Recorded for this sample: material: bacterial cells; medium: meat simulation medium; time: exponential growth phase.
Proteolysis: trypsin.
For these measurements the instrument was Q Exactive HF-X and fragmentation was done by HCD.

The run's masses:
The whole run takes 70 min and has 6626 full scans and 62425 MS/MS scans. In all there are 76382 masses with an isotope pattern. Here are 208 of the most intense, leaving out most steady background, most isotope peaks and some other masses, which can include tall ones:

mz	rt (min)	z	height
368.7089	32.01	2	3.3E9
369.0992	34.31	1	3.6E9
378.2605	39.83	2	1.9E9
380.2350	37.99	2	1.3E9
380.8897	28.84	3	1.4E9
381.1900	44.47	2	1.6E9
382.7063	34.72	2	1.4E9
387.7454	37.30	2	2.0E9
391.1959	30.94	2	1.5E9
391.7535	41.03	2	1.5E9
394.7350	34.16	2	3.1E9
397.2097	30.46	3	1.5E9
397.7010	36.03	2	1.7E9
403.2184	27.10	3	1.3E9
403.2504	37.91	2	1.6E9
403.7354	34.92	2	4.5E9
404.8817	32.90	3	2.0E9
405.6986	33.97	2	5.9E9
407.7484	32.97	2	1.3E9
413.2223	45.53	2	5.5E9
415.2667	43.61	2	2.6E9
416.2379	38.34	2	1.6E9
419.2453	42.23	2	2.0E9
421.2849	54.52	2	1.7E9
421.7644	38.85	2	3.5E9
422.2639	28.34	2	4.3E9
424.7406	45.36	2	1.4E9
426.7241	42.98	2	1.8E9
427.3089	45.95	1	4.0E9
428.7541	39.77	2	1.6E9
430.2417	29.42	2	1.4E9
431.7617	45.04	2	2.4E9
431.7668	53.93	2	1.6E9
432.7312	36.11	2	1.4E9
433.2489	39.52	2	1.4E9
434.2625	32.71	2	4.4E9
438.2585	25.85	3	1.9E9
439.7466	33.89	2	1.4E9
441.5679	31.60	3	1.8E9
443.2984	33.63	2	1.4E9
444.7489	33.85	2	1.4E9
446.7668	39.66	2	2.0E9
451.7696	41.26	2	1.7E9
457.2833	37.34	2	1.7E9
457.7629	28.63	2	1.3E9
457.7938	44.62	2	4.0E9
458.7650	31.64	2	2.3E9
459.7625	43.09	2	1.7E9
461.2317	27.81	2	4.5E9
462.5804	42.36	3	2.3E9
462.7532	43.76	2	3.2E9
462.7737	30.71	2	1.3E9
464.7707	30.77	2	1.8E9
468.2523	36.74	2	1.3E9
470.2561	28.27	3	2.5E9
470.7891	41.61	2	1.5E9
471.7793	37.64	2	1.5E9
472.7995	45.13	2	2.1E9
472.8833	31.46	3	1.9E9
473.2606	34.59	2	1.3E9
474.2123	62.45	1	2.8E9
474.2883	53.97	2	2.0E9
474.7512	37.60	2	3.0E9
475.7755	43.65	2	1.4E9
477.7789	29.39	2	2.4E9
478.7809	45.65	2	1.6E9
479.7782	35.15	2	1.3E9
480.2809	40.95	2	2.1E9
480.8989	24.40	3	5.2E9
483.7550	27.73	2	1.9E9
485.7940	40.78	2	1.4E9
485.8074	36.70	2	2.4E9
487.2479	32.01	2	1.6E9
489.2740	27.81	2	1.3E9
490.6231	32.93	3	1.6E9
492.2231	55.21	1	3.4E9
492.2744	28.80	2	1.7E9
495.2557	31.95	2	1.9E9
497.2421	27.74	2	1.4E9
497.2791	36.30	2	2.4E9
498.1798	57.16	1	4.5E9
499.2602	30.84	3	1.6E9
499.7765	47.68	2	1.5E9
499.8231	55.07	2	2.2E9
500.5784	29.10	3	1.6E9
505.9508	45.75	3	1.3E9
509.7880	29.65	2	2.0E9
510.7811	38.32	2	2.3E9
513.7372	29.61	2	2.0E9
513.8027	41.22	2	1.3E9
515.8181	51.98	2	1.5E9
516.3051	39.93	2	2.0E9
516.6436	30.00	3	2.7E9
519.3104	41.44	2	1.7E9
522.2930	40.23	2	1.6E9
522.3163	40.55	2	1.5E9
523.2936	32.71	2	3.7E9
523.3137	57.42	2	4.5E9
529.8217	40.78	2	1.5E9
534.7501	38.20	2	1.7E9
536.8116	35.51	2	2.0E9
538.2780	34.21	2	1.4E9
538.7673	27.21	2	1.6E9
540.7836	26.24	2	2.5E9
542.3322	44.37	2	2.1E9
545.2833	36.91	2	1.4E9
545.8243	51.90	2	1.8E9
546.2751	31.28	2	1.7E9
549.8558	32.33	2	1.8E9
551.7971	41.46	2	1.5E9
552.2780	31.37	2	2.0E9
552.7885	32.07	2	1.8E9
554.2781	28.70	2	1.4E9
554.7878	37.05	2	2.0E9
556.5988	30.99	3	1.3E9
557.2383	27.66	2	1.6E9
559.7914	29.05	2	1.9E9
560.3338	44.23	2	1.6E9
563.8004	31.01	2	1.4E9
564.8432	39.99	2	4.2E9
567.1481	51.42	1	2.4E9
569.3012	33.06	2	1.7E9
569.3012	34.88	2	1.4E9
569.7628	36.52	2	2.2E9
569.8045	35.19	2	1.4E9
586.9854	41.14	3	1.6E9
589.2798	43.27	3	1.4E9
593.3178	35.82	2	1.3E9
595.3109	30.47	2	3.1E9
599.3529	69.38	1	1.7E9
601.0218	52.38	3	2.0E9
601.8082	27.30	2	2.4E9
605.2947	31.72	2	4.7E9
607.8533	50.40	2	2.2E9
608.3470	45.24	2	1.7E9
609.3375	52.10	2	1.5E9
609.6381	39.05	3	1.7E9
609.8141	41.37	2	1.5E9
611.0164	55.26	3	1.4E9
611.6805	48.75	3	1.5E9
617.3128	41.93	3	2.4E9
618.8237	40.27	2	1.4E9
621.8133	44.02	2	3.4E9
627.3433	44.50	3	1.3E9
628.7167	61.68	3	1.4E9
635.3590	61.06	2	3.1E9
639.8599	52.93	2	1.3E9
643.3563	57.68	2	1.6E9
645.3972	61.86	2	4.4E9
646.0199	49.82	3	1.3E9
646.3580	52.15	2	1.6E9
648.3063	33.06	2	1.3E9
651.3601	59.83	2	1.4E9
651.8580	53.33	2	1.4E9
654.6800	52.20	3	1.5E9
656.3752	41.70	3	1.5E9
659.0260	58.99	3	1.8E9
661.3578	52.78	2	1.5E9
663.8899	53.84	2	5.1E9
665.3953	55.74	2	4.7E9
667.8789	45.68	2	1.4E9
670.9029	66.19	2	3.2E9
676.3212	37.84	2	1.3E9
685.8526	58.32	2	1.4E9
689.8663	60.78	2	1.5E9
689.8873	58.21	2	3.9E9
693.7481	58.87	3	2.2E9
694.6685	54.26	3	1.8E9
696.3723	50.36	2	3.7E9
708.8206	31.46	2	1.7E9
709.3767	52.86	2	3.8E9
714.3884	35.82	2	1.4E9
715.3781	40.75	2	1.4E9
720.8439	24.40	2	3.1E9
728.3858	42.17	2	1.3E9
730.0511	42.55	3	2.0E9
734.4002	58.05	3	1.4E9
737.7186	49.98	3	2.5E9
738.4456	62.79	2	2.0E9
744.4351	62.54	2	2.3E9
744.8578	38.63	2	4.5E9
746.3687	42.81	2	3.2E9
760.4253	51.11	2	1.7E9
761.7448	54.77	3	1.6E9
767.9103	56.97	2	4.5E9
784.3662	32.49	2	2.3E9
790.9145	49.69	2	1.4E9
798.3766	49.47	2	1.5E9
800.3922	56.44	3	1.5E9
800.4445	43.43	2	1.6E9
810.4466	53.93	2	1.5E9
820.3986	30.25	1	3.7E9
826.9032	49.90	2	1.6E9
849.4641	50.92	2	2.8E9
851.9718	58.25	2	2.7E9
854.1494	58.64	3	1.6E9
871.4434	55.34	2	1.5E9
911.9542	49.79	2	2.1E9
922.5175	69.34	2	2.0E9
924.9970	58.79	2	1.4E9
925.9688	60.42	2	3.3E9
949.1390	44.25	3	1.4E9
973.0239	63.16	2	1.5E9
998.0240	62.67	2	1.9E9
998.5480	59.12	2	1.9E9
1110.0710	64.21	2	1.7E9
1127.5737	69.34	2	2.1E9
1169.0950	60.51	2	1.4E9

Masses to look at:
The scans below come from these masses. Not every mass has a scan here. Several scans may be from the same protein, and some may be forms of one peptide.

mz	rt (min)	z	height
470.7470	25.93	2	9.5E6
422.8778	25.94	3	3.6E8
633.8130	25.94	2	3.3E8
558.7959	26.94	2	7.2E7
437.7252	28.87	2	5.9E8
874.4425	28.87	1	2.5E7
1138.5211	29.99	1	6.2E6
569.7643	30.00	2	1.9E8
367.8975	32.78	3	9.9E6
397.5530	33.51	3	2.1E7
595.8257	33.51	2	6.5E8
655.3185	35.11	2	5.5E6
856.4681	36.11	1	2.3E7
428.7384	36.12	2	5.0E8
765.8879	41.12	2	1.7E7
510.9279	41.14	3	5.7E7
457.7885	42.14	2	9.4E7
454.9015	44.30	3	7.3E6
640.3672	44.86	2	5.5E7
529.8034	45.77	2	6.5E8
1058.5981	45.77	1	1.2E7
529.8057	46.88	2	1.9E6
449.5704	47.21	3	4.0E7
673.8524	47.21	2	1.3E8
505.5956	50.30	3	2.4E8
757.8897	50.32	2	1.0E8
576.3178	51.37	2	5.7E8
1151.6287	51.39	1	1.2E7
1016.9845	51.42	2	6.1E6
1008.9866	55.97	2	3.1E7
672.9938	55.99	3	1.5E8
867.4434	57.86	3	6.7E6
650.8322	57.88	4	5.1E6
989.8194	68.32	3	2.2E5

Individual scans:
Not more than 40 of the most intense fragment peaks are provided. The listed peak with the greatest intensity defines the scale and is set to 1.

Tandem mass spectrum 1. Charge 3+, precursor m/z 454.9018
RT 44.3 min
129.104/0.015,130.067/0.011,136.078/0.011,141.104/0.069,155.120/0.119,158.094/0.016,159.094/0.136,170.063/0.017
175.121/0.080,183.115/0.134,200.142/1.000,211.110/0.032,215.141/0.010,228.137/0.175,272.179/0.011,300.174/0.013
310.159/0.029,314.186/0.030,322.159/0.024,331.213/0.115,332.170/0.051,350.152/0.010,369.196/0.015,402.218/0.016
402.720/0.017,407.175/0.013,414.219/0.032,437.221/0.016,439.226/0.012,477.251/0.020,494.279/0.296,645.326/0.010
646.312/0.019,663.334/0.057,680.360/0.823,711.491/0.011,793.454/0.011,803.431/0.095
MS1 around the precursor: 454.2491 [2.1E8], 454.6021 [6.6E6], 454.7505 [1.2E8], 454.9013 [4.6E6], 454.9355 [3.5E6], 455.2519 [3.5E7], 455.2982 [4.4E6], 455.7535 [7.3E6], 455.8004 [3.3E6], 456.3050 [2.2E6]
Proposed sequence: M(+15.99)HGLENLLYEK [possible]
Peak labels: 130.067 -> y(2)-17^2+, 136.078 -> Imm-Y, 211.110 -> y(3)-18^2+, 439.226 -> y(3)

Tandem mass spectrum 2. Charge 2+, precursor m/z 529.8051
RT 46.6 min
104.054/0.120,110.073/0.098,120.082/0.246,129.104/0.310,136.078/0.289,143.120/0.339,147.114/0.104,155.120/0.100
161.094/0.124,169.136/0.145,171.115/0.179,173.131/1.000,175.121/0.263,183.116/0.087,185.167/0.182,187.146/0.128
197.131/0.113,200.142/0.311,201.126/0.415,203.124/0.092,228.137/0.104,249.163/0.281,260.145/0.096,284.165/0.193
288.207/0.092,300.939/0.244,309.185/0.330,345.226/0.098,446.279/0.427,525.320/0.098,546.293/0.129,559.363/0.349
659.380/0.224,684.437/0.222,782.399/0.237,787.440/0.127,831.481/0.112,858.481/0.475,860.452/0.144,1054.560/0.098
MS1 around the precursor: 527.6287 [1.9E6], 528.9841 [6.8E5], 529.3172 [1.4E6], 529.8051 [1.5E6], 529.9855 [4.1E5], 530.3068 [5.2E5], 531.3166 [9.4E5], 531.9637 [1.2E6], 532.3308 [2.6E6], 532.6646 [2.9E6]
Proposed sequence: SIAQLEELR [confident]
Peak labels: 173.131 -> a(2), 175.121 -> y(1), 183.116 -> b(2)-18, 201.126 -> b(2), 288.207 -> y(2), 546.293 -> y(4), 659.380 -> y(5), 787.440 -> y(6), 858.481 -> y(7)

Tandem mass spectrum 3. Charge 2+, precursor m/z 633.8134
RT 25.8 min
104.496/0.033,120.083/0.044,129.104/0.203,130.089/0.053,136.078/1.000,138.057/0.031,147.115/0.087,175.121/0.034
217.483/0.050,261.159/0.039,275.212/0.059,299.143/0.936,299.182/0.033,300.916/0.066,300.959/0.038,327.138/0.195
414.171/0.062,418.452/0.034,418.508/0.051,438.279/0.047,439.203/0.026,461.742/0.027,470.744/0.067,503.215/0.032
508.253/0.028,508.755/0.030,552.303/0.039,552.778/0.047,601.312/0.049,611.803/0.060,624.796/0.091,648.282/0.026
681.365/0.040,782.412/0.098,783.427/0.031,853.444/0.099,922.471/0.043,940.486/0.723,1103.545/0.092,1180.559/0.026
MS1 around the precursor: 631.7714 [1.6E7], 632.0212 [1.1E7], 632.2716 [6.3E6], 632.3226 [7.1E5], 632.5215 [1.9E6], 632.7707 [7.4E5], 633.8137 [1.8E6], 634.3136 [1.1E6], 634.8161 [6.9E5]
Proposed sequence: YYSATENYKK [confident]
Peak labels: 129.104 -> y(1)-18, 130.089 -> y(1)-17, 136.078 -> Imm-Y, 147.115 -> y(1), 275.212 -> y(2), 299.143 -> a(2), 327.138 -> b(2), 414.171 -> b(3), 438.279 -> y(3), 461.742 -> y(8)-18^2+, 470.744 -> y(8)^2+, 624.796 -> parent-18^2+, 681.365 -> y(5), 782.412 -> y(6), 853.444 -> y(7), 922.471 -> y(8)-18, 940.486 -> y(8), 1103.545 -> y(9)

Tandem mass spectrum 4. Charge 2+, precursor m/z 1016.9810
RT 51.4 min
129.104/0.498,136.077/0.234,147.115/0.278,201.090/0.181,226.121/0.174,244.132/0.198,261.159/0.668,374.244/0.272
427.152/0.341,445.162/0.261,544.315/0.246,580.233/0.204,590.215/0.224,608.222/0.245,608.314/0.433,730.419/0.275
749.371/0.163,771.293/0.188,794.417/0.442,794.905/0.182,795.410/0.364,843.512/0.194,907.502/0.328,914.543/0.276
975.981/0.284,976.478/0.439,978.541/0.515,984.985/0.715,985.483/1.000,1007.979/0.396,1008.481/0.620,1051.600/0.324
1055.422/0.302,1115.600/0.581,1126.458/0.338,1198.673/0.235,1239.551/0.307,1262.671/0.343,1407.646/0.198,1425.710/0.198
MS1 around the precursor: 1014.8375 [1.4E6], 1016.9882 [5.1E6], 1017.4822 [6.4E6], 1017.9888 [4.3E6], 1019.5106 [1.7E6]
Proposed sequence: EAEDYYFHALSVSM(+15.99)LNK [confident]
Peak labels: 129.104 -> y(1)-18, 136.077 -> Imm-Y, 147.115 -> y(1), 201.090 -> b(2), 244.132 -> y(2)-17, 261.159 -> y(2), 374.244 -> y(3), 427.152 -> b(4)-18, 445.162 -> b(4), 544.315 -> y(5)-64, 580.233 -> a(5), 590.215 -> b(5)-18, 608.222 -> b(5), 608.314 -> y(5), 730.419 -> y(7)-64, 771.293 -> b(6), 794.417 -> y(7), 794.905 -> y(13)^2+, 907.502 -> y(8), 914.543 -> y(9)-64, 978.541 -> y(9), 984.985 -> parent-64^2+, 985.483 -> parent-64^2+ iso1, 1007.979 -> parent-18^2+, 1008.481 -> parent-18^2+ iso1, 1051.600 -> y(10)-64, 1055.422 -> b(8), 1115.600 -> y(10), 1126.458 -> b(9), 1198.673 -> y(11)-64, 1239.551 -> b(10), 1262.671 -> y(11), 1407.646 -> b(12)-18

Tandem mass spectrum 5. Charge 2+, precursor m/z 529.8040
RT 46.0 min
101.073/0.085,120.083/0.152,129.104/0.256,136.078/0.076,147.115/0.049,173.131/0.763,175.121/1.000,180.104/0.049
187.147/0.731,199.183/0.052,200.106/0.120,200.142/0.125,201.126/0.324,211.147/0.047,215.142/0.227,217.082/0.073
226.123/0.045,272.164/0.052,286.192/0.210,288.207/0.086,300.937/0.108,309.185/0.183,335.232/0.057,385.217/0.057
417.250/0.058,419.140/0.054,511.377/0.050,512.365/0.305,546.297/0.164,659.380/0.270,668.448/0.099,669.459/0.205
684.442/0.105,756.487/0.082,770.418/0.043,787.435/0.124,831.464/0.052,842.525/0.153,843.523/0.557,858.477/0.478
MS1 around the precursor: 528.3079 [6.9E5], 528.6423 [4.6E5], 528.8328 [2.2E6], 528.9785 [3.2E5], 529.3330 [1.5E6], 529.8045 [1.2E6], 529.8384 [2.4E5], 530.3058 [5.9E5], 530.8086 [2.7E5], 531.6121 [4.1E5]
Same precursor as scan 2. Shared peaks include scan 2's b(2), y(1), y(2), y(4), y(5), y(6) and y(7).
Proposed sequence: SIAQLEELR [confident]
Peak labels: 101.073 -> Imm-Q, 173.131 -> a(2), 175.121 -> y(1), 200.106 -> internal AQ, 201.126 -> b(2), 272.164 -> b(3), 288.207 -> y(2), 385.217 -> y(6)-18^2+, 417.250 -> y(3), 546.297 -> y(4), 659.380 -> y(5), 770.418 -> y(6)-17, 787.435 -> y(6), 858.477 -> y(7)

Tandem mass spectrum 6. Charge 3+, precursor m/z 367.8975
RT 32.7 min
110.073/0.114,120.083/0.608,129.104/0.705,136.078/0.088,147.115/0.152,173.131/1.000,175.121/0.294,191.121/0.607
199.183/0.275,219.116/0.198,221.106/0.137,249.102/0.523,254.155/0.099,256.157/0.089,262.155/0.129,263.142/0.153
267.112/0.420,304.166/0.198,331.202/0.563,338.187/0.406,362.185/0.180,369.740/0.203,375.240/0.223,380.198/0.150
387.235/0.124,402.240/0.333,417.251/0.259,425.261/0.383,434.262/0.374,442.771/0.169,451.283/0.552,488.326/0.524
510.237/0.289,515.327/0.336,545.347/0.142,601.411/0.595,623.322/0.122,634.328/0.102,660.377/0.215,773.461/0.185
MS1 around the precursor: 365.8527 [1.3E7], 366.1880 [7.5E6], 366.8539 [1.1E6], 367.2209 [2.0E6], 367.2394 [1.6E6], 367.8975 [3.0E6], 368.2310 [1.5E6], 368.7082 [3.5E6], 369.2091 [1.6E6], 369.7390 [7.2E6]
Proposed sequence: SIKLDKLER [confident]
Peak labels: 173.131 -> a(2), 175.121 -> y(1), 304.166 -> y(2), 387.235 -> y(6)^2+, 417.251 -> y(3), 442.771 -> y(7)-17^2+, 451.283 -> y(7)^2+, 545.347 -> y(4), 660.377 -> y(5), 773.461 -> y(6)

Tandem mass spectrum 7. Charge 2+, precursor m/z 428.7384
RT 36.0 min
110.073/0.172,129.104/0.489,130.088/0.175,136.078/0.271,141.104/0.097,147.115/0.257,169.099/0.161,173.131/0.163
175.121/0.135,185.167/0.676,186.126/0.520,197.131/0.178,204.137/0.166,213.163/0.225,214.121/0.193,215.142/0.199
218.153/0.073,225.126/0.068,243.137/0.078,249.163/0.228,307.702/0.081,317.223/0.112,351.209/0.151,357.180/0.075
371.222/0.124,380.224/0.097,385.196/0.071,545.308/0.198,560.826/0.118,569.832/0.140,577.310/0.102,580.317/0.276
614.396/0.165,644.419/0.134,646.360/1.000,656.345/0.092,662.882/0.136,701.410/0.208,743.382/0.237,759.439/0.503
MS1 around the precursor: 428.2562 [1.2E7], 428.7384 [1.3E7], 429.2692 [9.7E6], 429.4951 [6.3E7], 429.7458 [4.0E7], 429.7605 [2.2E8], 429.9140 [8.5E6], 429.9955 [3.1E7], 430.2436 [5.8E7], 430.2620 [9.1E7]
Proposed sequence: IYFNTAK [probable]
Peak labels: 130.088 -> y(1)-17, 136.078 -> Imm-Y, 147.115 -> y(1), 218.153 -> y(2), 249.163 -> a(2), 580.317 -> y(5), 743.382 -> y(6)

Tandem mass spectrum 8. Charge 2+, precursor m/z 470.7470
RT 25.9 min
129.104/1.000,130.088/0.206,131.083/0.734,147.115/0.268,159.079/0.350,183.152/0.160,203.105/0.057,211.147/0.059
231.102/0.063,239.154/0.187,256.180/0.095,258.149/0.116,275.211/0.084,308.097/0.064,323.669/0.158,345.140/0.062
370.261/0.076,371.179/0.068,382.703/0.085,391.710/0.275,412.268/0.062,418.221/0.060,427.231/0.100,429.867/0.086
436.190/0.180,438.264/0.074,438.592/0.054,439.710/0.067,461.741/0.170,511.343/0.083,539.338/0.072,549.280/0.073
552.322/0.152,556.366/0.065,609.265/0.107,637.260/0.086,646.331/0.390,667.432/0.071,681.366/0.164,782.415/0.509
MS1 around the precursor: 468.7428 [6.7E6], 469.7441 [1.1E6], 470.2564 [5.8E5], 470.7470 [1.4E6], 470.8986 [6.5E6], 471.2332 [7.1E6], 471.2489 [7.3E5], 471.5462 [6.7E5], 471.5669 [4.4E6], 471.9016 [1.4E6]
Relative to scan 3, this peptide measures about 326.13 Da lighter. The two peak together, so the shorter may have broken off the longer in the ion source. Shared peaks include that scan's y(1), y(2), y(5) and y(6).
Proposed sequence: SATENYKK [confident]
Peak labels: 129.104 -> y(1)-18, 130.088 -> y(1)-17, 131.083 -> a(2), 147.115 -> y(1), 159.079 -> b(2), 203.105 -> internal TE-28, 231.102 -> internal TE, 275.211 -> y(2), 382.703 -> y(6)-18^2+, 391.710 -> y(6)^2+, 418.221 -> y(7)-18^2+, 427.231 -> y(7)^2+, 461.741 -> parent-18^2+, 552.322 -> y(4), 681.366 -> y(5), 782.415 -> y(6)

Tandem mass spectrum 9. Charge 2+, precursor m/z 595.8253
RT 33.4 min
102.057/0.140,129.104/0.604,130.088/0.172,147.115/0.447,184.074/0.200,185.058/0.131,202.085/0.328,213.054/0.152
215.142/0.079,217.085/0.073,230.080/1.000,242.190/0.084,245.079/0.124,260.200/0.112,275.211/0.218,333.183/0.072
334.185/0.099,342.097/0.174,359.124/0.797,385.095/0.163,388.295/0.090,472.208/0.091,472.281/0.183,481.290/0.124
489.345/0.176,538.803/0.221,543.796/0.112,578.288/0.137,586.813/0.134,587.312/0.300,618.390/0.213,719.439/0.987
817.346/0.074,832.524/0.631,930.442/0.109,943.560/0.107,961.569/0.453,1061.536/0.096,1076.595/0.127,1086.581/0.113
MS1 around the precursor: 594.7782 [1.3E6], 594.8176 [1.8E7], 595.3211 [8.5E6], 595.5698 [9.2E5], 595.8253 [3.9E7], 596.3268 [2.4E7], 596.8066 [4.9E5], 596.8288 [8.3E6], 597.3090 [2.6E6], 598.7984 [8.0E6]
Proposed sequence: NDELTETLKK [confident]
Peak labels: 102.057 -> Imm-E, 129.104 -> y(1)-18, 130.088 -> y(1)-17, 147.115 -> y(1), 202.085 -> a(2), 213.054 -> b(2)-17, 215.142 -> internal LT, 217.085 -> internal DE-28, 230.080 -> b(2), 242.190 -> internal LK, 245.079 -> internal DE, 275.211 -> y(2), 342.097 -> b(3)-17, 359.124 -> b(3), 388.295 -> y(3), 472.208 -> b(4), 472.281 -> y(8)-18^2+, 481.290 -> y(8)^2+, 489.345 -> y(4), 538.803 -> y(9)^2+, 586.813 -> parent-18^2+, 587.312 -> parent-17^2+, 618.390 -> y(5), 719.439 -> y(6), 832.524 -> y(7), 943.560 -> y(8)-18, 961.569 -> y(8), 1076.595 -> y(9)

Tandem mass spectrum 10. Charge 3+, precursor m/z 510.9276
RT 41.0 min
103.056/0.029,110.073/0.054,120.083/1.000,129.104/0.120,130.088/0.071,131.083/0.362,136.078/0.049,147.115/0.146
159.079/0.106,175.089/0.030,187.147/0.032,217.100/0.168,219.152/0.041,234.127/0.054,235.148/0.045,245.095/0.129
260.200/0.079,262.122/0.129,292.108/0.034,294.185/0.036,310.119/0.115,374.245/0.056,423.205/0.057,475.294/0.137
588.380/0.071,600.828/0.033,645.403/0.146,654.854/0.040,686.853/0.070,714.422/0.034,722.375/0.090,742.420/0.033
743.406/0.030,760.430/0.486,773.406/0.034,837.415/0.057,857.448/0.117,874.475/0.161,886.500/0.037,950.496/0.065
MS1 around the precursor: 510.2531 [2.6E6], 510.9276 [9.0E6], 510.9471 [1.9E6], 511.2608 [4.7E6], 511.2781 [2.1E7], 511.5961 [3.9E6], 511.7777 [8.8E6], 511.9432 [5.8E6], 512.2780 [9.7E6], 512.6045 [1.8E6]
Proposed sequence: SAGDHLLDSM(+15.99)EVIK [confident]
Peak labels: 110.073 -> Imm-H, 129.104 -> y(1)-18, 130.088 -> y(1)-17, 131.083 -> a(2), 147.115 -> y(1), 159.079 -> b(2), 260.200 -> y(2), 310.119 -> internal GDH, 423.205 -> internal GDHL, 600.828 -> y(10)^2+, 654.854 -> y(12)-64^2+, 686.853 -> y(12)^2+, 837.415 -> y(7), 886.500 -> y(8)-64, 950.496 -> y(8)

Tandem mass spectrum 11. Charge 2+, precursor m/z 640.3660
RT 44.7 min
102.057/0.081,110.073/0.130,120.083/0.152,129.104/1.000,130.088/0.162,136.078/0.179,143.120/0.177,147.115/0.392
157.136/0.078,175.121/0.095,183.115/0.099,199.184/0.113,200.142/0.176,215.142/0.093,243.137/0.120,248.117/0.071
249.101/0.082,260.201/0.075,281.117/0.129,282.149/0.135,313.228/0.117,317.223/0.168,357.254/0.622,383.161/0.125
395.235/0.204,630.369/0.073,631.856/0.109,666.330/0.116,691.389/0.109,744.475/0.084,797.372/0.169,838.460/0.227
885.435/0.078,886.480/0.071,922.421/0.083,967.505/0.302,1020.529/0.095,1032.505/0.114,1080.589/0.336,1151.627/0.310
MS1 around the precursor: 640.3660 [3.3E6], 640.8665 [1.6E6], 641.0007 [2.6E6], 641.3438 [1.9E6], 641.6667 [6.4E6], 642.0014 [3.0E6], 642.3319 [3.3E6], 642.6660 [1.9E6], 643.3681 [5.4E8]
Proposed sequence: KAIEFC(+57.02)TIGIK [confident]
Peak labels: 102.057 -> Imm-E, 120.083 -> Imm-F, 129.104 -> y(1)-18, 130.088 -> y(1)-17, 147.115 -> y(1), 183.115 -> b(2)-17, 200.142 -> b(2), 215.142 -> internal TI, 243.137 -> internal IE, 260.201 -> y(2), 313.228 -> b(3), 317.223 -> y(3), 631.856 -> parent-17^2+, 691.389 -> y(6), 838.460 -> y(7), 967.505 -> y(8), 1020.529 -> b(9), 1080.589 -> y(9), 1151.627 -> y(10)

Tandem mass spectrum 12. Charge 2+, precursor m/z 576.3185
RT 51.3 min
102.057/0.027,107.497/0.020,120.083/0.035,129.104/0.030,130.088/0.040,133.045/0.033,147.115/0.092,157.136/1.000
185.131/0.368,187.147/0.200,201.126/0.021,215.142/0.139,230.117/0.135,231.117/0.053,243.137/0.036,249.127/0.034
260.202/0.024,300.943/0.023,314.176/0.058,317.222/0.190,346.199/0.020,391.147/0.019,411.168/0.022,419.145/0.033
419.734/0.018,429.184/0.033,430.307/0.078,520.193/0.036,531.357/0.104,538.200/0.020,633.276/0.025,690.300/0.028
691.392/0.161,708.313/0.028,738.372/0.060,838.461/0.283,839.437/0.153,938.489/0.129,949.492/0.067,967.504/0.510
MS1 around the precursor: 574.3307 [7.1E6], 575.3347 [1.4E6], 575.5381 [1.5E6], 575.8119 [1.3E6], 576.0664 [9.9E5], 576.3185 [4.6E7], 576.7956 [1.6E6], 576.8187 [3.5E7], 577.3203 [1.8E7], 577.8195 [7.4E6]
Against scan 11, this peptide measures about 128.10 Da lighter. Recurring here: scan 11's y(1), y(2), y(3), y(6), y(7) and y(8). Shifted by that mass: scan 11's b(3) to 185.131 (b(2) here).
Proposed sequence: AIEFC(+57.02)TIGIK [confident]
Peak labels: 102.057 -> Imm-E, 120.083 -> Imm-F, 129.104 -> y(1)-18, 130.088 -> y(1)-17, 133.045 -> Imm-C(cam), 147.115 -> y(1), 157.136 -> a(2), 185.131 -> b(2), 187.147 -> internal TI-28, 215.142 -> internal TI, 243.137 -> internal IE, 260.202 -> y(2), 314.176 -> b(3), 317.222 -> y(3), 346.199 -> y(6)^2+, 419.734 -> y(7)^2+, 430.307 -> y(4), 531.357 -> y(5), 538.200 -> internal EFC(+57.02)T, 691.392 -> y(6), 838.461 -> y(7), 949.492 -> y(8)-18, 967.504 -> y(8)

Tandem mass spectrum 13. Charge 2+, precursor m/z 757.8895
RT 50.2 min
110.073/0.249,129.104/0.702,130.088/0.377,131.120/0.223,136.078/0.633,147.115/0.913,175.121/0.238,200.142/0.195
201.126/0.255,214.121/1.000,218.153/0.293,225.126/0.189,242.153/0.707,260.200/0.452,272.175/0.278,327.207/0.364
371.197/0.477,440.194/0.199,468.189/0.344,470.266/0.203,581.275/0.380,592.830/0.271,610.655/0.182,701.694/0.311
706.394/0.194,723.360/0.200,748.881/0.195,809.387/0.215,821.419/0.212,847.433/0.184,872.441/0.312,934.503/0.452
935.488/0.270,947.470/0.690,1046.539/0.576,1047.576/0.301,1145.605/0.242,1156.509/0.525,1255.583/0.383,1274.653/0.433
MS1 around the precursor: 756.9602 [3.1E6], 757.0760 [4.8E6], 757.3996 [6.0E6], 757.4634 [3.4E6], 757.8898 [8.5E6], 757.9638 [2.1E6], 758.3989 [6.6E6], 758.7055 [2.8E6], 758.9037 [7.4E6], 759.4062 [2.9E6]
Compared with scan 10, this peptide measures about 16.00 Da lighter. Recurring here: scan 10's y(1) and y(2). Shifted by that mass, divided by the ion's charge: scan 10's y(7) to 821.419, y(8) to 934.503, y(10)^2+ to 592.830.
Proposed sequence: SAGDHLLDSMEVIK [confident]
Peak labels: 110.073 -> Imm-H, 129.104 -> y(1)-18, 130.088 -> y(1)-17, 147.115 -> y(1), 260.200 -> y(2), 440.194 -> a(5), 468.189 -> b(5), 581.275 -> b(6), 592.830 -> y(10)^2+, 706.394 -> y(6), 748.881 -> parent-18^2+, 809.387 -> b(8), 821.419 -> y(7), 934.503 -> y(8), 1047.576 -> y(9), 1156.509 -> b(11), 1255.583 -> b(12)
Another precursor seems to contribute: LQEVVGNFIDEPR/2 at m/z 758.40, with 175.121 -> y(1), 242.153 -> b(2), 272.175 -> y(2), 371.197 -> b(3), 470.266 -> b(4), 947.470 -> y(8), 1046.539 -> y(9), 1145.605 -> y(10), 1274.653 -> y(11)

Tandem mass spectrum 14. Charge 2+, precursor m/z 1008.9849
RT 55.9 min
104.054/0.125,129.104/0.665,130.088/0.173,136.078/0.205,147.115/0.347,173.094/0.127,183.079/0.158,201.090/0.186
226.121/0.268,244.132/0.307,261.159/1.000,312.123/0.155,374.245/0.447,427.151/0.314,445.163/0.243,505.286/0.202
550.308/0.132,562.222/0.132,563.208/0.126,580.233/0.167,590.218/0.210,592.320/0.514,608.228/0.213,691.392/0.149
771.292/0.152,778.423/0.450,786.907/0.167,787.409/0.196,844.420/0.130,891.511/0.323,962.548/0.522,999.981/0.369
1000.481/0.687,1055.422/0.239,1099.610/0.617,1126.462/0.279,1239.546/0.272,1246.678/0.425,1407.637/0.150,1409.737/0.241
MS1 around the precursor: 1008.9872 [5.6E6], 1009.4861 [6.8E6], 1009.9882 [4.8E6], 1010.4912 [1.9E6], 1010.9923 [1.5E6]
Compared with scan 4, this peptide measures about 15.99 Da lighter. Recurring here: that scan's b(5), b(6), b(8), b(9), b(10), y(1), y(2) and y(3). Shifted by that mass: scan 4's y(5) to 592.320, y(7) to 778.423, y(8) to 891.511, y(9) to 962.548, y(10) to 1099.610.
Proposed sequence: EAEDYYFHALSVSMLNK [confident]
Peak labels: 104.054 -> Imm-M, 129.104 -> y(1)-18, 130.088 -> y(1)-17, 136.078 -> Imm-Y, 147.115 -> y(1), 173.094 -> a(2), 183.079 -> b(2)-18, 201.090 -> b(2), 244.132 -> y(2)-17, 261.159 -> y(2), 312.123 -> b(3)-18, 374.245 -> y(3), 427.151 -> b(4)-18, 445.163 -> b(4), 505.286 -> y(4), 550.308 -> y(10)^2+, 580.233 -> a(5), 590.218 -> b(5)-18, 592.320 -> y(5), 608.228 -> b(5), 691.392 -> y(6), 771.292 -> b(6), 778.423 -> y(7), 786.907 -> y(13)^2+, 787.409 -> y(13)^2+ iso1, 844.420 -> y(14)^2+, 891.511 -> y(8), 962.548 -> y(9), 999.981 -> parent-18^2+, 1000.481 -> parent-17^2+, 1055.422 -> b(8), 1099.610 -> y(10), 1126.462 -> b(9), 1239.546 -> b(10), 1246.678 -> y(11), 1407.637 -> b(12)-18, 1409.737 -> y(12)

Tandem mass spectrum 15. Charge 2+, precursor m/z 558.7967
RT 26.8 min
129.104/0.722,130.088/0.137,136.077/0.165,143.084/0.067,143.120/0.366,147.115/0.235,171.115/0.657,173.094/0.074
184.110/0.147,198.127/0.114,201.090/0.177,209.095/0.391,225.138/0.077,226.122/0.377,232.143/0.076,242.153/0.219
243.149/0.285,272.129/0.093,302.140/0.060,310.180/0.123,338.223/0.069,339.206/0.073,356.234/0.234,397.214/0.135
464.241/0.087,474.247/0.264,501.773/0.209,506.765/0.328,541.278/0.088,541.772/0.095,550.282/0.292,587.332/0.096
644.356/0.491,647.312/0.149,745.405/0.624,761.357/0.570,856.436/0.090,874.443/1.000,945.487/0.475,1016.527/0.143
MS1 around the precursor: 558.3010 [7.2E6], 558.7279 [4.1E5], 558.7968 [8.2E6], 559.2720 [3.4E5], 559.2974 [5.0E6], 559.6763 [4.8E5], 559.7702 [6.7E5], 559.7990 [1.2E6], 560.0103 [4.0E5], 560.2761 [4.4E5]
Proposed sequence: NKINSYSYK [confident]
Peak labels: 129.104 -> y(1)-18, 130.088 -> y(1)-17, 136.077 -> Imm-Y, 147.115 -> y(1), 225.138 -> b(2)-18, 226.122 -> b(2)-17, 243.149 -> b(2), 272.129 -> y(4)-17^2+, 310.180 -> y(2), 338.223 -> b(3)-18, 339.206 -> b(3)-17, 356.234 -> b(3), 397.214 -> y(3), 501.773 -> y(8)^2+, 550.282 -> parent-17^2+, 647.312 -> y(5), 761.357 -> y(6), 856.436 -> y(7)-18, 874.443 -> y(7)
Another precursor seems to contribute: VAAETGINQGR/2 at m/z 558.30, with 171.115 -> b(2), 232.143 -> y(2), 242.153 -> b(3), 474.247 -> y(4), 587.332 -> y(5), 644.356 -> y(6), 745.405 -> y(7), 945.487 -> y(9), 1016.527 -> y(10)

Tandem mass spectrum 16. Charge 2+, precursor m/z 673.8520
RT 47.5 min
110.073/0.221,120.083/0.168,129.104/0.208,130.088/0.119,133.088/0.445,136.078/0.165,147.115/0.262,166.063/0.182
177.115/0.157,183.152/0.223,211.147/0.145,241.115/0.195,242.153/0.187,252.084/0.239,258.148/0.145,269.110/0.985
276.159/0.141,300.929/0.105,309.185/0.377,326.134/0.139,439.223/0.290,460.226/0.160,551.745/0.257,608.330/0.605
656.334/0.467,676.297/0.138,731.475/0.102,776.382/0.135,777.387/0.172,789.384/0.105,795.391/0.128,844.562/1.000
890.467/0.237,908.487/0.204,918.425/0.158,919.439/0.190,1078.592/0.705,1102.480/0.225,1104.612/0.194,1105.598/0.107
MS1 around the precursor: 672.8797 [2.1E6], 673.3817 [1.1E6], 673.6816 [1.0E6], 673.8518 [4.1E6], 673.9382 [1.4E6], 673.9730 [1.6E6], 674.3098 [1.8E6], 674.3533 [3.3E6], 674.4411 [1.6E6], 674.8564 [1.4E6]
Proposed sequence: MHGLENLLYEK [confident]
Peak labels: 110.073 -> Imm-H, 129.104 -> y(1)-18, 130.088 -> y(1)-17, 136.078 -> Imm-Y, 147.115 -> y(1), 241.115 -> a(2), 258.148 -> y(2)-18, 269.110 -> b(2), 276.159 -> y(2), 326.134 -> b(3), 439.223 -> y(3), 608.330 -> y(10)^2+, 777.387 -> b(7)-18, 795.391 -> b(7), 890.467 -> b(8)-18, 908.487 -> y(7), 1078.592 -> y(9)

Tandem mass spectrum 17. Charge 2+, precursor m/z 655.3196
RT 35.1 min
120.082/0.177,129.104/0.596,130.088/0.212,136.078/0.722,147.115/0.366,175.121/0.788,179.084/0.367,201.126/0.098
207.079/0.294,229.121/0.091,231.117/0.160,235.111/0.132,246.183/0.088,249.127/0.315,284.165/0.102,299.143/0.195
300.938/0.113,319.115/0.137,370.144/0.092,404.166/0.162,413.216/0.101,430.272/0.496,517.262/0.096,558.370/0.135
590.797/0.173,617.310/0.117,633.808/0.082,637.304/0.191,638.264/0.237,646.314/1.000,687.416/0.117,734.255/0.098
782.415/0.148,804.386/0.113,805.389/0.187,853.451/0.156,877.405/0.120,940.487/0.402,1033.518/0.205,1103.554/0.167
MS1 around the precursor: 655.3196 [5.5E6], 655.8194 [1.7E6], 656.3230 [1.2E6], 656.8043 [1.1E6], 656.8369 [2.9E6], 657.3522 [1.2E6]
Against scan 3, the neutral mass is about 43.01 Da heavier. Recurring here: that scan's y(1), y(6), y(7), y(8) and y(9). Moved by the same mass: that scan's b(2) to 370.144.
Proposed sequence: (+43.01)-YYSATENYKK [probable]
Peak labels: 129.104 -> y(1)-18, 130.088 -> y(1)-17, 136.078 -> Imm-Y, 147.115 -> y(1), 179.084 -> a(1), 207.079 -> b(1), 370.144 -> b(2), 646.314 -> parent-18^2+, 782.415 -> y(6), 853.451 -> y(7), 940.487 -> y(8), 1103.554 -> y(9)

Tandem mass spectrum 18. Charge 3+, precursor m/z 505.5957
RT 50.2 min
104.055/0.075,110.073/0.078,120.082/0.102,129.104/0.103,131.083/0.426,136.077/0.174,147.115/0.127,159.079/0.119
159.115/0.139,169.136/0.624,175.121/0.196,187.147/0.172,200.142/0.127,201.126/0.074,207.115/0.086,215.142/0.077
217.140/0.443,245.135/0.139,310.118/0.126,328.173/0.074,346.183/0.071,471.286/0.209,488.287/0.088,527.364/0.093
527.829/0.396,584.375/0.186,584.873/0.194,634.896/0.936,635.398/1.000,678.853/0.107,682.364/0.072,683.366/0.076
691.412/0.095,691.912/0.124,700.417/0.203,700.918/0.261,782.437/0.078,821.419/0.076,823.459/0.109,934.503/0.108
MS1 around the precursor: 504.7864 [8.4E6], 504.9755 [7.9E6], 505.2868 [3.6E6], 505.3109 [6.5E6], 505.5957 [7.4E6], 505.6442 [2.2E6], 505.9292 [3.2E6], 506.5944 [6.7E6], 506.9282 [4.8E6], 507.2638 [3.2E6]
Same neutral mass as scan 13, in a different charge state and at about the same time. Shared peaks include that scan's y(1), y(7) and y(8).
Proposed sequence: SAGDHLLDSMEVIK [probable]
Peak labels: 104.055 -> Imm-M, 110.073 -> Imm-H, 129.104 -> y(1)-18, 131.083 -> a(2), 147.115 -> y(1), 159.079 -> b(2), 471.286 -> y(4)-17, 678.853 -> y(12)^2+, 821.419 -> y(7), 934.503 -> y(8)

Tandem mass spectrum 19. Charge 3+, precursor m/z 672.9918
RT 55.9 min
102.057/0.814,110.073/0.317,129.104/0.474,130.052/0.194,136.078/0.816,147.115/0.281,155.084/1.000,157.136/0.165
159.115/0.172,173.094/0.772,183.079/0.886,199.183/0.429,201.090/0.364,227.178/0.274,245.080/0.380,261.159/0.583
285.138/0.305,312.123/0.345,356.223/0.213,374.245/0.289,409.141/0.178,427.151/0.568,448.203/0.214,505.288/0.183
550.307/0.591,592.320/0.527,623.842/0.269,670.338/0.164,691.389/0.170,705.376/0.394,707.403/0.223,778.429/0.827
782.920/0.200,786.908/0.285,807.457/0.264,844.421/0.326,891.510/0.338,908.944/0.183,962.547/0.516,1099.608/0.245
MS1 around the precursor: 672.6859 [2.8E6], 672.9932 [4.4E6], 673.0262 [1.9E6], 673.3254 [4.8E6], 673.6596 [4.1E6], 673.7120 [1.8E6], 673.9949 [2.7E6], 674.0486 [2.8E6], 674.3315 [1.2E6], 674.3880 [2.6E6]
The same neutral mass as scan 14, in a different charge state and at about the same time. Shared peaks include scan 14's y(6), y(7), y(8), y(9), y(10), y(10)^2+, y(13)^2+ and y(14)^2+.
Proposed sequence: EAEDYYFHALSVSMLNK [confident]
Peak labels: 102.057 -> a(1), 110.073 -> Imm-H, 129.104 -> y(1)-18, 136.078 -> Imm-Y, 147.115 -> y(1), 173.094 -> a(2), 183.079 -> b(2)-18, 201.090 -> b(2), 245.080 -> internal ED, 261.159 -> y(2), 285.138 -> internal FH, 312.123 -> b(3)-18, 374.245 -> y(3), 427.151 -> b(4)-18, 448.203 -> internal YFH, 505.288 -> y(4), 550.307 -> y(10)^2+, 592.320 -> y(5), 623.842 -> y(11)^2+, 691.389 -> y(6), 705.376 -> y(12)^2+, 778.429 -> y(7), 786.908 -> y(13)^2+, 844.421 -> y(14)^2+, 891.510 -> y(8), 908.944 -> y(15)^2+, 962.547 -> y(9), 1099.608 -> y(10)

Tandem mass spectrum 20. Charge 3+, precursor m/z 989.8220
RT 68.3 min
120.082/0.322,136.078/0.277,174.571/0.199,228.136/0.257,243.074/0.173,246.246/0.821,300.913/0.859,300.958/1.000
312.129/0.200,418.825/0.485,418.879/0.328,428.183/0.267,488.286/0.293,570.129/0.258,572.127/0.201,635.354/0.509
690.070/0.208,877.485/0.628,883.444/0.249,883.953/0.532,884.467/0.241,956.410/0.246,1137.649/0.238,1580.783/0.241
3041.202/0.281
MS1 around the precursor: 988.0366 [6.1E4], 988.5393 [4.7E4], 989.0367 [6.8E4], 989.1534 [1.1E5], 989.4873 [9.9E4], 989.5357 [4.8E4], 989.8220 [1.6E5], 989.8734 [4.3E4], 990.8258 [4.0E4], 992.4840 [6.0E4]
Proposed sequence: INFSEISDYMPTNDNSFIEIFNQVK picked at isotope +2 [probable]
Peak labels: 120.082 -> Imm-F, 136.078 -> Imm-Y, 228.136 -> b(2), 428.183 -> internal PTND, 488.286 -> y(4), 635.354 -> y(5), 877.485 -> y(7), 883.444 -> y(15)^2+, 883.953 -> y(15)^2+ iso1, 1137.649 -> y(9)

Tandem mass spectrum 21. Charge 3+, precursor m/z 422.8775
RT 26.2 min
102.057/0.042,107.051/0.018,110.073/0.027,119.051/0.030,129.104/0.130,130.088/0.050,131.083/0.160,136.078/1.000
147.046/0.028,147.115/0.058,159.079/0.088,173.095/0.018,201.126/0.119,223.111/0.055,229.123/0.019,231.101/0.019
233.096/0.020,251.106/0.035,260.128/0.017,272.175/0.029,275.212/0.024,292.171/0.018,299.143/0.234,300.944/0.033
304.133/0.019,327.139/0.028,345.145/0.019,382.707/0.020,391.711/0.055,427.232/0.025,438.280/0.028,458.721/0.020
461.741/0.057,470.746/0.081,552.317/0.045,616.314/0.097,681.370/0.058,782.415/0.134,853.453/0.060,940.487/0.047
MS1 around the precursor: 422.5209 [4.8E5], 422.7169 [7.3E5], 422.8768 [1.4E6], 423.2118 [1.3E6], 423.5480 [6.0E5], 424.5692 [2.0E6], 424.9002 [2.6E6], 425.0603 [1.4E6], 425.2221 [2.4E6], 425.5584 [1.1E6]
Same neutral mass as scan 3, at another charge and at about the same time. Shared peaks include that scan's y(1), y(2), y(3), y(5), y(6), y(7), y(8) and y(8)^2+.
Proposed sequence: YYSATENYKK [confident]
Peak labels: 102.057 -> Imm-E, 129.104 -> y(1)-18, 130.088 -> y(1)-17, 131.083 -> internal SA-28, 136.078 -> Imm-Y, 147.115 -> y(1), 159.079 -> internal SA, 173.095 -> internal AT, 223.111 -> internal YS-28, 231.101 -> internal TE, 233.096 -> internal YS-18, 251.106 -> internal YS, 260.128 -> internal SAT, 275.212 -> y(2), 292.171 -> internal YK, 299.143 -> a(2), 327.139 -> b(2), 345.145 -> internal TEN, 382.707 -> y(6)-18^2+, 391.711 -> y(6)^2+, 427.232 -> y(7)^2+, 438.280 -> y(3), 461.741 -> y(8)-18^2+, 470.746 -> y(8)^2+, 552.317 -> y(4), 681.370 -> y(5), 782.415 -> y(6), 853.453 -> y(7), 940.487 -> y(8)

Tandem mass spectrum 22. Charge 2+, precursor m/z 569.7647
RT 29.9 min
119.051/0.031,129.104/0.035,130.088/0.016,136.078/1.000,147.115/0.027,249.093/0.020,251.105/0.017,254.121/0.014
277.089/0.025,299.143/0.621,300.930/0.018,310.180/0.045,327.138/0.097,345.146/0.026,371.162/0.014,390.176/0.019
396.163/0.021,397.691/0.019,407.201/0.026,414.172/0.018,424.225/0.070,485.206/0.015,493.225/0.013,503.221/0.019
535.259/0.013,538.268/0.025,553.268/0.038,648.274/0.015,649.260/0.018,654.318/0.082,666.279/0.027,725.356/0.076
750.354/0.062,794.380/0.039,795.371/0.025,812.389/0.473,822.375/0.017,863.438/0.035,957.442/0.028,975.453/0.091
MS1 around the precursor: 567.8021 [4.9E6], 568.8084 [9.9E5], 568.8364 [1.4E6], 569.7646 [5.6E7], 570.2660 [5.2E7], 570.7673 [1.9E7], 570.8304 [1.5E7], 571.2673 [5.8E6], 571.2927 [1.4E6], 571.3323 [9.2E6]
Against scan 21, this peptide measures about 128.10 Da lighter. The peaks in common include scan 21's b(2) and y(1). Moved by the same mass: scan 21's y(3) to 310.180 (y(2) here), y(4) to 424.225 (y(3) here), y(5) to 553.268 (y(4) here), y(6) to 654.318 (y(5) here), y(7) to 725.356 (y(6) here).
Proposed sequence: YYSATENYK [confident]
Peak labels: 129.104 -> y(1)-18, 130.088 -> y(1)-17, 136.078 -> Imm-Y, 147.115 -> y(1), 251.105 -> internal YS, 299.143 -> a(2), 310.180 -> y(2), 327.138 -> b(2), 345.146 -> internal TEN, 396.163 -> b(3)-18, 397.691 -> y(7)-18^2+, 407.201 -> y(3)-17, 414.172 -> b(3), 424.225 -> y(3), 485.206 -> b(4), 535.259 -> y(4)-18, 553.268 -> y(4), 654.318 -> y(5), 725.356 -> y(6), 794.380 -> y(7)-18, 812.389 -> y(7), 957.442 -> y(8)-18, 975.453 -> y(8)

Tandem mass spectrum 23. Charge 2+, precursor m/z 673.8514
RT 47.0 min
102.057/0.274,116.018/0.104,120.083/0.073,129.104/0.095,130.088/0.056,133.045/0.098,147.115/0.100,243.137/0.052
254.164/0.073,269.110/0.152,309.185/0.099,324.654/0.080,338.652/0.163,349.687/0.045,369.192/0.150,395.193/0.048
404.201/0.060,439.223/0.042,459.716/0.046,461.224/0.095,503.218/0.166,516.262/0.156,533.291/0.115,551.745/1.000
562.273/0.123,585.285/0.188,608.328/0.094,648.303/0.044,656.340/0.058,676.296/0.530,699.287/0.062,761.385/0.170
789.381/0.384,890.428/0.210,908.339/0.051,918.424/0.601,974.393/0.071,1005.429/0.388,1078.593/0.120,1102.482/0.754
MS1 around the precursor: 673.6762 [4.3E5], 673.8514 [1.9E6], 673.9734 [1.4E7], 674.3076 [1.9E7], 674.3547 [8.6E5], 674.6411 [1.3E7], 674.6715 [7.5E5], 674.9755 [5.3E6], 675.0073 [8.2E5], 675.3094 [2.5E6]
Same precursor as scan 16 and at about the same time. Shared peaks include that scan's b(2), y(1), y(3), y(9) and y(10)^2+.
Proposed sequence: MHGLENLLYEK [probable]
Peak labels: 102.057 -> Imm-E, 129.104 -> y(1)-18, 130.088 -> y(1)-17, 147.115 -> y(1), 269.110 -> b(2), 439.223 -> y(3), 608.328 -> y(10)^2+, 1078.593 -> y(9)

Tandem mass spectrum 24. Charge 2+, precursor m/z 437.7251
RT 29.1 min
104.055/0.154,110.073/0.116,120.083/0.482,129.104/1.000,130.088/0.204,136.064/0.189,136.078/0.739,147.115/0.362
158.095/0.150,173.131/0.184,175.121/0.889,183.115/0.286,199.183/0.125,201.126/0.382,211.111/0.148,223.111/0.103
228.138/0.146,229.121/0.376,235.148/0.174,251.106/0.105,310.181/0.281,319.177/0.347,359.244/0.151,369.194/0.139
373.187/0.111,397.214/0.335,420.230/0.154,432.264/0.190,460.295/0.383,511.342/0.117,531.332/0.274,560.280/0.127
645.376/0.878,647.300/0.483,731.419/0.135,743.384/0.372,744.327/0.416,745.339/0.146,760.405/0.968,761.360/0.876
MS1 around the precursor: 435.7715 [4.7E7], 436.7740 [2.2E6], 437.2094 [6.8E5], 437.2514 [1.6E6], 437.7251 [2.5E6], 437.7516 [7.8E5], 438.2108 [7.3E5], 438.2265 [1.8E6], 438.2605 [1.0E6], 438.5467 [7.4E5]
Compared with scan 15, this peptide measures about 242.14 Da lighter. Shared peaks include that scan's y(1), y(2), y(3) and y(6).
Proposed sequence: INSYSYK [confident]
Peak labels: 129.104 -> y(1)-18, 130.088 -> y(1)-17, 136.078 -> Imm-Y, 147.115 -> y(1), 211.111 -> b(2)-17, 228.138 -> b(2), 310.181 -> y(2), 397.214 -> y(3), 560.280 -> y(4), 744.327 -> y(6)-17, 761.360 -> y(6)

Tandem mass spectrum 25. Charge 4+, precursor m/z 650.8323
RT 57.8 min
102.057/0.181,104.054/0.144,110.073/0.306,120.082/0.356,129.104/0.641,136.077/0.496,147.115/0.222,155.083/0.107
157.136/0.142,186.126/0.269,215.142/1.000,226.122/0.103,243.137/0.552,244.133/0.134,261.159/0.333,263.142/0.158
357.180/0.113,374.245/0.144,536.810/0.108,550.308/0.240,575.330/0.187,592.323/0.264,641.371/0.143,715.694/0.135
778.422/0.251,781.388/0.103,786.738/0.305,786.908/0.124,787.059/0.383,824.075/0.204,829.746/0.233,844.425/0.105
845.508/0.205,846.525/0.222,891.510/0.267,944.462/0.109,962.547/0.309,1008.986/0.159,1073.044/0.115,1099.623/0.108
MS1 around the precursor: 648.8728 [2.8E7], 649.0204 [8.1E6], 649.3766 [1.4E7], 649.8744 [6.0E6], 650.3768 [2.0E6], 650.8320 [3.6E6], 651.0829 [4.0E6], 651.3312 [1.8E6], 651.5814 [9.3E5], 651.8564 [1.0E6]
Compared with scan 14, this peptide measures about 583.34 Da heavier. Recurring here: scan 14's y(3), y(5), y(7), y(8), y(9), y(10)^2+, y(13)^2+ and y(14)^2+.
Proposed sequence: LENVKEAEDYYFHALSVSMLNK [confident]
Peak labels: 102.057 -> Imm-E, 104.054 -> Imm-M, 110.073 -> Imm-H, 120.082 -> Imm-F, 129.104 -> y(1)-18, 136.077 -> Imm-Y, 147.115 -> y(1), 215.142 -> a(2), 243.137 -> b(2), 244.133 -> y(2)-17, 261.159 -> y(2), 357.180 -> b(3), 374.245 -> y(3), 550.308 -> y(10)^2+, 592.323 -> y(5), 715.694 -> y(18)^3+, 778.422 -> y(7), 786.908 -> y(13)^2+, 829.746 -> y(21)^3+, 844.425 -> y(14)^2+, 891.510 -> y(8), 944.462 -> y(16)^2+, 962.547 -> y(9), 1008.986 -> y(17)^2+, 1073.044 -> y(18)^2+

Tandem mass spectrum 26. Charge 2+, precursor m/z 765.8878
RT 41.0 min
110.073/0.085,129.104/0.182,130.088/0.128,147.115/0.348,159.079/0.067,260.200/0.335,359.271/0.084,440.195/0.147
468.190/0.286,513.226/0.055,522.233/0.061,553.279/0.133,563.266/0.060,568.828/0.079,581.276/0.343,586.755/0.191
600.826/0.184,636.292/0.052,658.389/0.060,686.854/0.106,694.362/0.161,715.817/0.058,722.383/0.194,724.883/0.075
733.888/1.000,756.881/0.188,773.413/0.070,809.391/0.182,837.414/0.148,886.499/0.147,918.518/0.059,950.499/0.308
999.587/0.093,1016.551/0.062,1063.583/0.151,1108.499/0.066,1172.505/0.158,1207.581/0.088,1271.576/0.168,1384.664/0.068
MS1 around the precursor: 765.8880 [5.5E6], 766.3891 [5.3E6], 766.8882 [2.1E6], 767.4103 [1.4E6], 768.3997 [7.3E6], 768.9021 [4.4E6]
Same neutral mass as scan 10, in a different charge state and at about the same time. Shared peaks include that scan's b(2), y(1), y(2), y(7), y(8), y(10)^2+ and y(12)^2+.
Proposed sequence: SAGDHLLDSM(+15.99)EVIK [confident]
Peak labels: 110.073 -> Imm-H, 129.104 -> y(1)-18, 130.088 -> y(1)-17, 147.115 -> y(1), 159.079 -> b(2), 260.200 -> y(2), 359.271 -> y(3), 440.195 -> a(5), 468.190 -> b(5), 513.226 -> b(10)-18^2+, 522.233 -> b(10)^2+, 553.279 -> a(6), 563.266 -> b(6)-18, 568.828 -> y(10)-64^2+, 581.276 -> b(6), 586.755 -> b(11)^2+, 600.826 -> y(10)^2+, 636.292 -> b(12)^2+, 658.389 -> y(6)-64, 686.854 -> y(12)^2+, 694.362 -> b(7), 722.383 -> y(6), 733.888 -> parent-64^2+, 756.881 -> parent-18^2+, 773.413 -> y(7)-64, 809.391 -> b(8), 837.414 -> y(7), 886.499 -> y(8)-64, 950.499 -> y(8), 999.587 -> y(9)-64, 1063.583 -> y(9), 1108.499 -> b(11)-64, 1172.505 -> b(11), 1207.581 -> b(12)-64, 1271.576 -> b(12), 1384.664 -> b(13)

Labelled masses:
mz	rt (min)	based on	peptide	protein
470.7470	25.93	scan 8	SATENYKK	Helix-turn-helix transcriptional regulator (A0AAW9JW89)
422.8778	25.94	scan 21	YYSATENYKK	Helix-turn-helix transcriptional regulator (A0AAW9JW89)
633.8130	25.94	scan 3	YYSATENYKK	Helix-turn-helix transcriptional regulator (A0AAW9JW89)
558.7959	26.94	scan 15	NKINSYSYK	Helix-turn-helix transcriptional regulator (A0AAW9JW89)
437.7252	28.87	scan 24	INSYSYK	Helix-turn-helix transcriptional regulator (A0AAW9JW89)
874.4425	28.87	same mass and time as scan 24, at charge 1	INSYSYK	Helix-turn-helix transcriptional regulator (A0AAW9JW89)
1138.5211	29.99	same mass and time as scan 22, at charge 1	YYSATENYK	Helix-turn-helix transcriptional regulator (A0AAW9JW89)
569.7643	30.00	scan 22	YYSATENYK	Helix-turn-helix transcriptional regulator (A0AAW9JW89)
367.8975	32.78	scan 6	SIKLDKLER	Helix-turn-helix transcriptional regulator (A0AAW9JW89)
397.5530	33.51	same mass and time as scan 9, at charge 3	NDELTETLKK	Helix-turn-helix transcriptional regulator (A0AAW9JW89)
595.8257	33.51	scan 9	NDELTETLKK	Helix-turn-helix transcriptional regulator (A0AAW9JW89)
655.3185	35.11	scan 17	(+43.01)-YYSATENYKK	Helix-turn-helix transcriptional regulator (A0AAW9JW89)
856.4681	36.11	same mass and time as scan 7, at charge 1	IYFNTAK	Helix-turn-helix transcriptional regulator (A0AAW9JW89)
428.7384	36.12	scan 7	IYFNTAK	Helix-turn-helix transcriptional regulator (A0AAW9JW89)
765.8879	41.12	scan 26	SAGDHLLDSM(+15.99)EVIK	Helix-turn-helix transcriptional regulator (A0AAW9JW89)
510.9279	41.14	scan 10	SAGDHLLDSM(+15.99)EVIK	Helix-turn-helix transcriptional regulator (A0AAW9JW89)
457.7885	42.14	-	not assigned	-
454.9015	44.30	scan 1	M(+15.99)HGLENLLYEK (uncertain)	Helix-turn-helix transcriptional regulator (A0AAW9JW89), if the peptide is right
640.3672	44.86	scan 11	KAIEFC(+57.02)TIGIK	Helix-turn-helix transcriptional regulator (A0AAW9JW89)
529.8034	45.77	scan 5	SIAQLEELR	Helix-turn-helix transcriptional regulator (A0AAW9JW89)
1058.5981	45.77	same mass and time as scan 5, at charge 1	SIAQLEELR	Helix-turn-helix transcriptional regulator (A0AAW9JW89)
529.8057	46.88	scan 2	SIAQLEELR	Helix-turn-helix transcriptional regulator (A0AAW9JW89)
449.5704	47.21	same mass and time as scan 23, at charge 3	MHGLENLLYEK	Helix-turn-helix transcriptional regulator (A0AAW9JW89)
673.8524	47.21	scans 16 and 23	MHGLENLLYEK	Helix-turn-helix transcriptional regulator (A0AAW9JW89)
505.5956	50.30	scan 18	SAGDHLLDSMEVIK	Helix-turn-helix transcriptional regulator (A0AAW9JW89)
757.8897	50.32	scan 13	SAGDHLLDSMEVIK	Helix-turn-helix transcriptional regulator (A0AAW9JW89)
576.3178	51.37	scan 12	AIEFC(+57.02)TIGIK	Helix-turn-helix transcriptional regulator (A0AAW9JW89)
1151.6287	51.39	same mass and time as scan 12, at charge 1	AIEFC(+57.02)TIGIK	Helix-turn-helix transcriptional regulator (A0AAW9JW89)
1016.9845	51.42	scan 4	EAEDYYFHALSVSM(+15.99)LNK	Helix-turn-helix transcriptional regulator (A0AAW9JW89)
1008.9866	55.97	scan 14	EAEDYYFHALSVSMLNK	Helix-turn-helix transcriptional regulator (A0AAW9JW89)
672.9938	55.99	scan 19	EAEDYYFHALSVSMLNK	Helix-turn-helix transcriptional regulator (A0AAW9JW89)
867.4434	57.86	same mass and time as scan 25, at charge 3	LENVKEAEDYYFHALSVSMLNK	Helix-turn-helix transcriptional regulator (A0AAW9JW89)
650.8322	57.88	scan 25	LENVKEAEDYYFHALSVSMLNK	Helix-turn-helix transcriptional regulator (A0AAW9JW89)
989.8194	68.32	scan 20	INFSEISDYMPTNDNSFIEIFNQVK picked at isotope +2	Helix-turn-helix transcriptional regulator (A0AAW9JW89)

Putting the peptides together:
- Scans 2, 3, 4, 5, 6, 7, 8, 9, 10, 11, 12, 13, 14, 15, 16, 17, 18, 19, 20, 21, 22, 23, 24, 25 and 26: 16 peptides of Helix-turn-helix transcriptional regulator (RAK27_03760, A0AAW9JW89). These scans cover residues 56-80, 98-106, 178-227, 235-245, 252-283 and 288-296 of its 296 residues. Scan 1 may belong here too.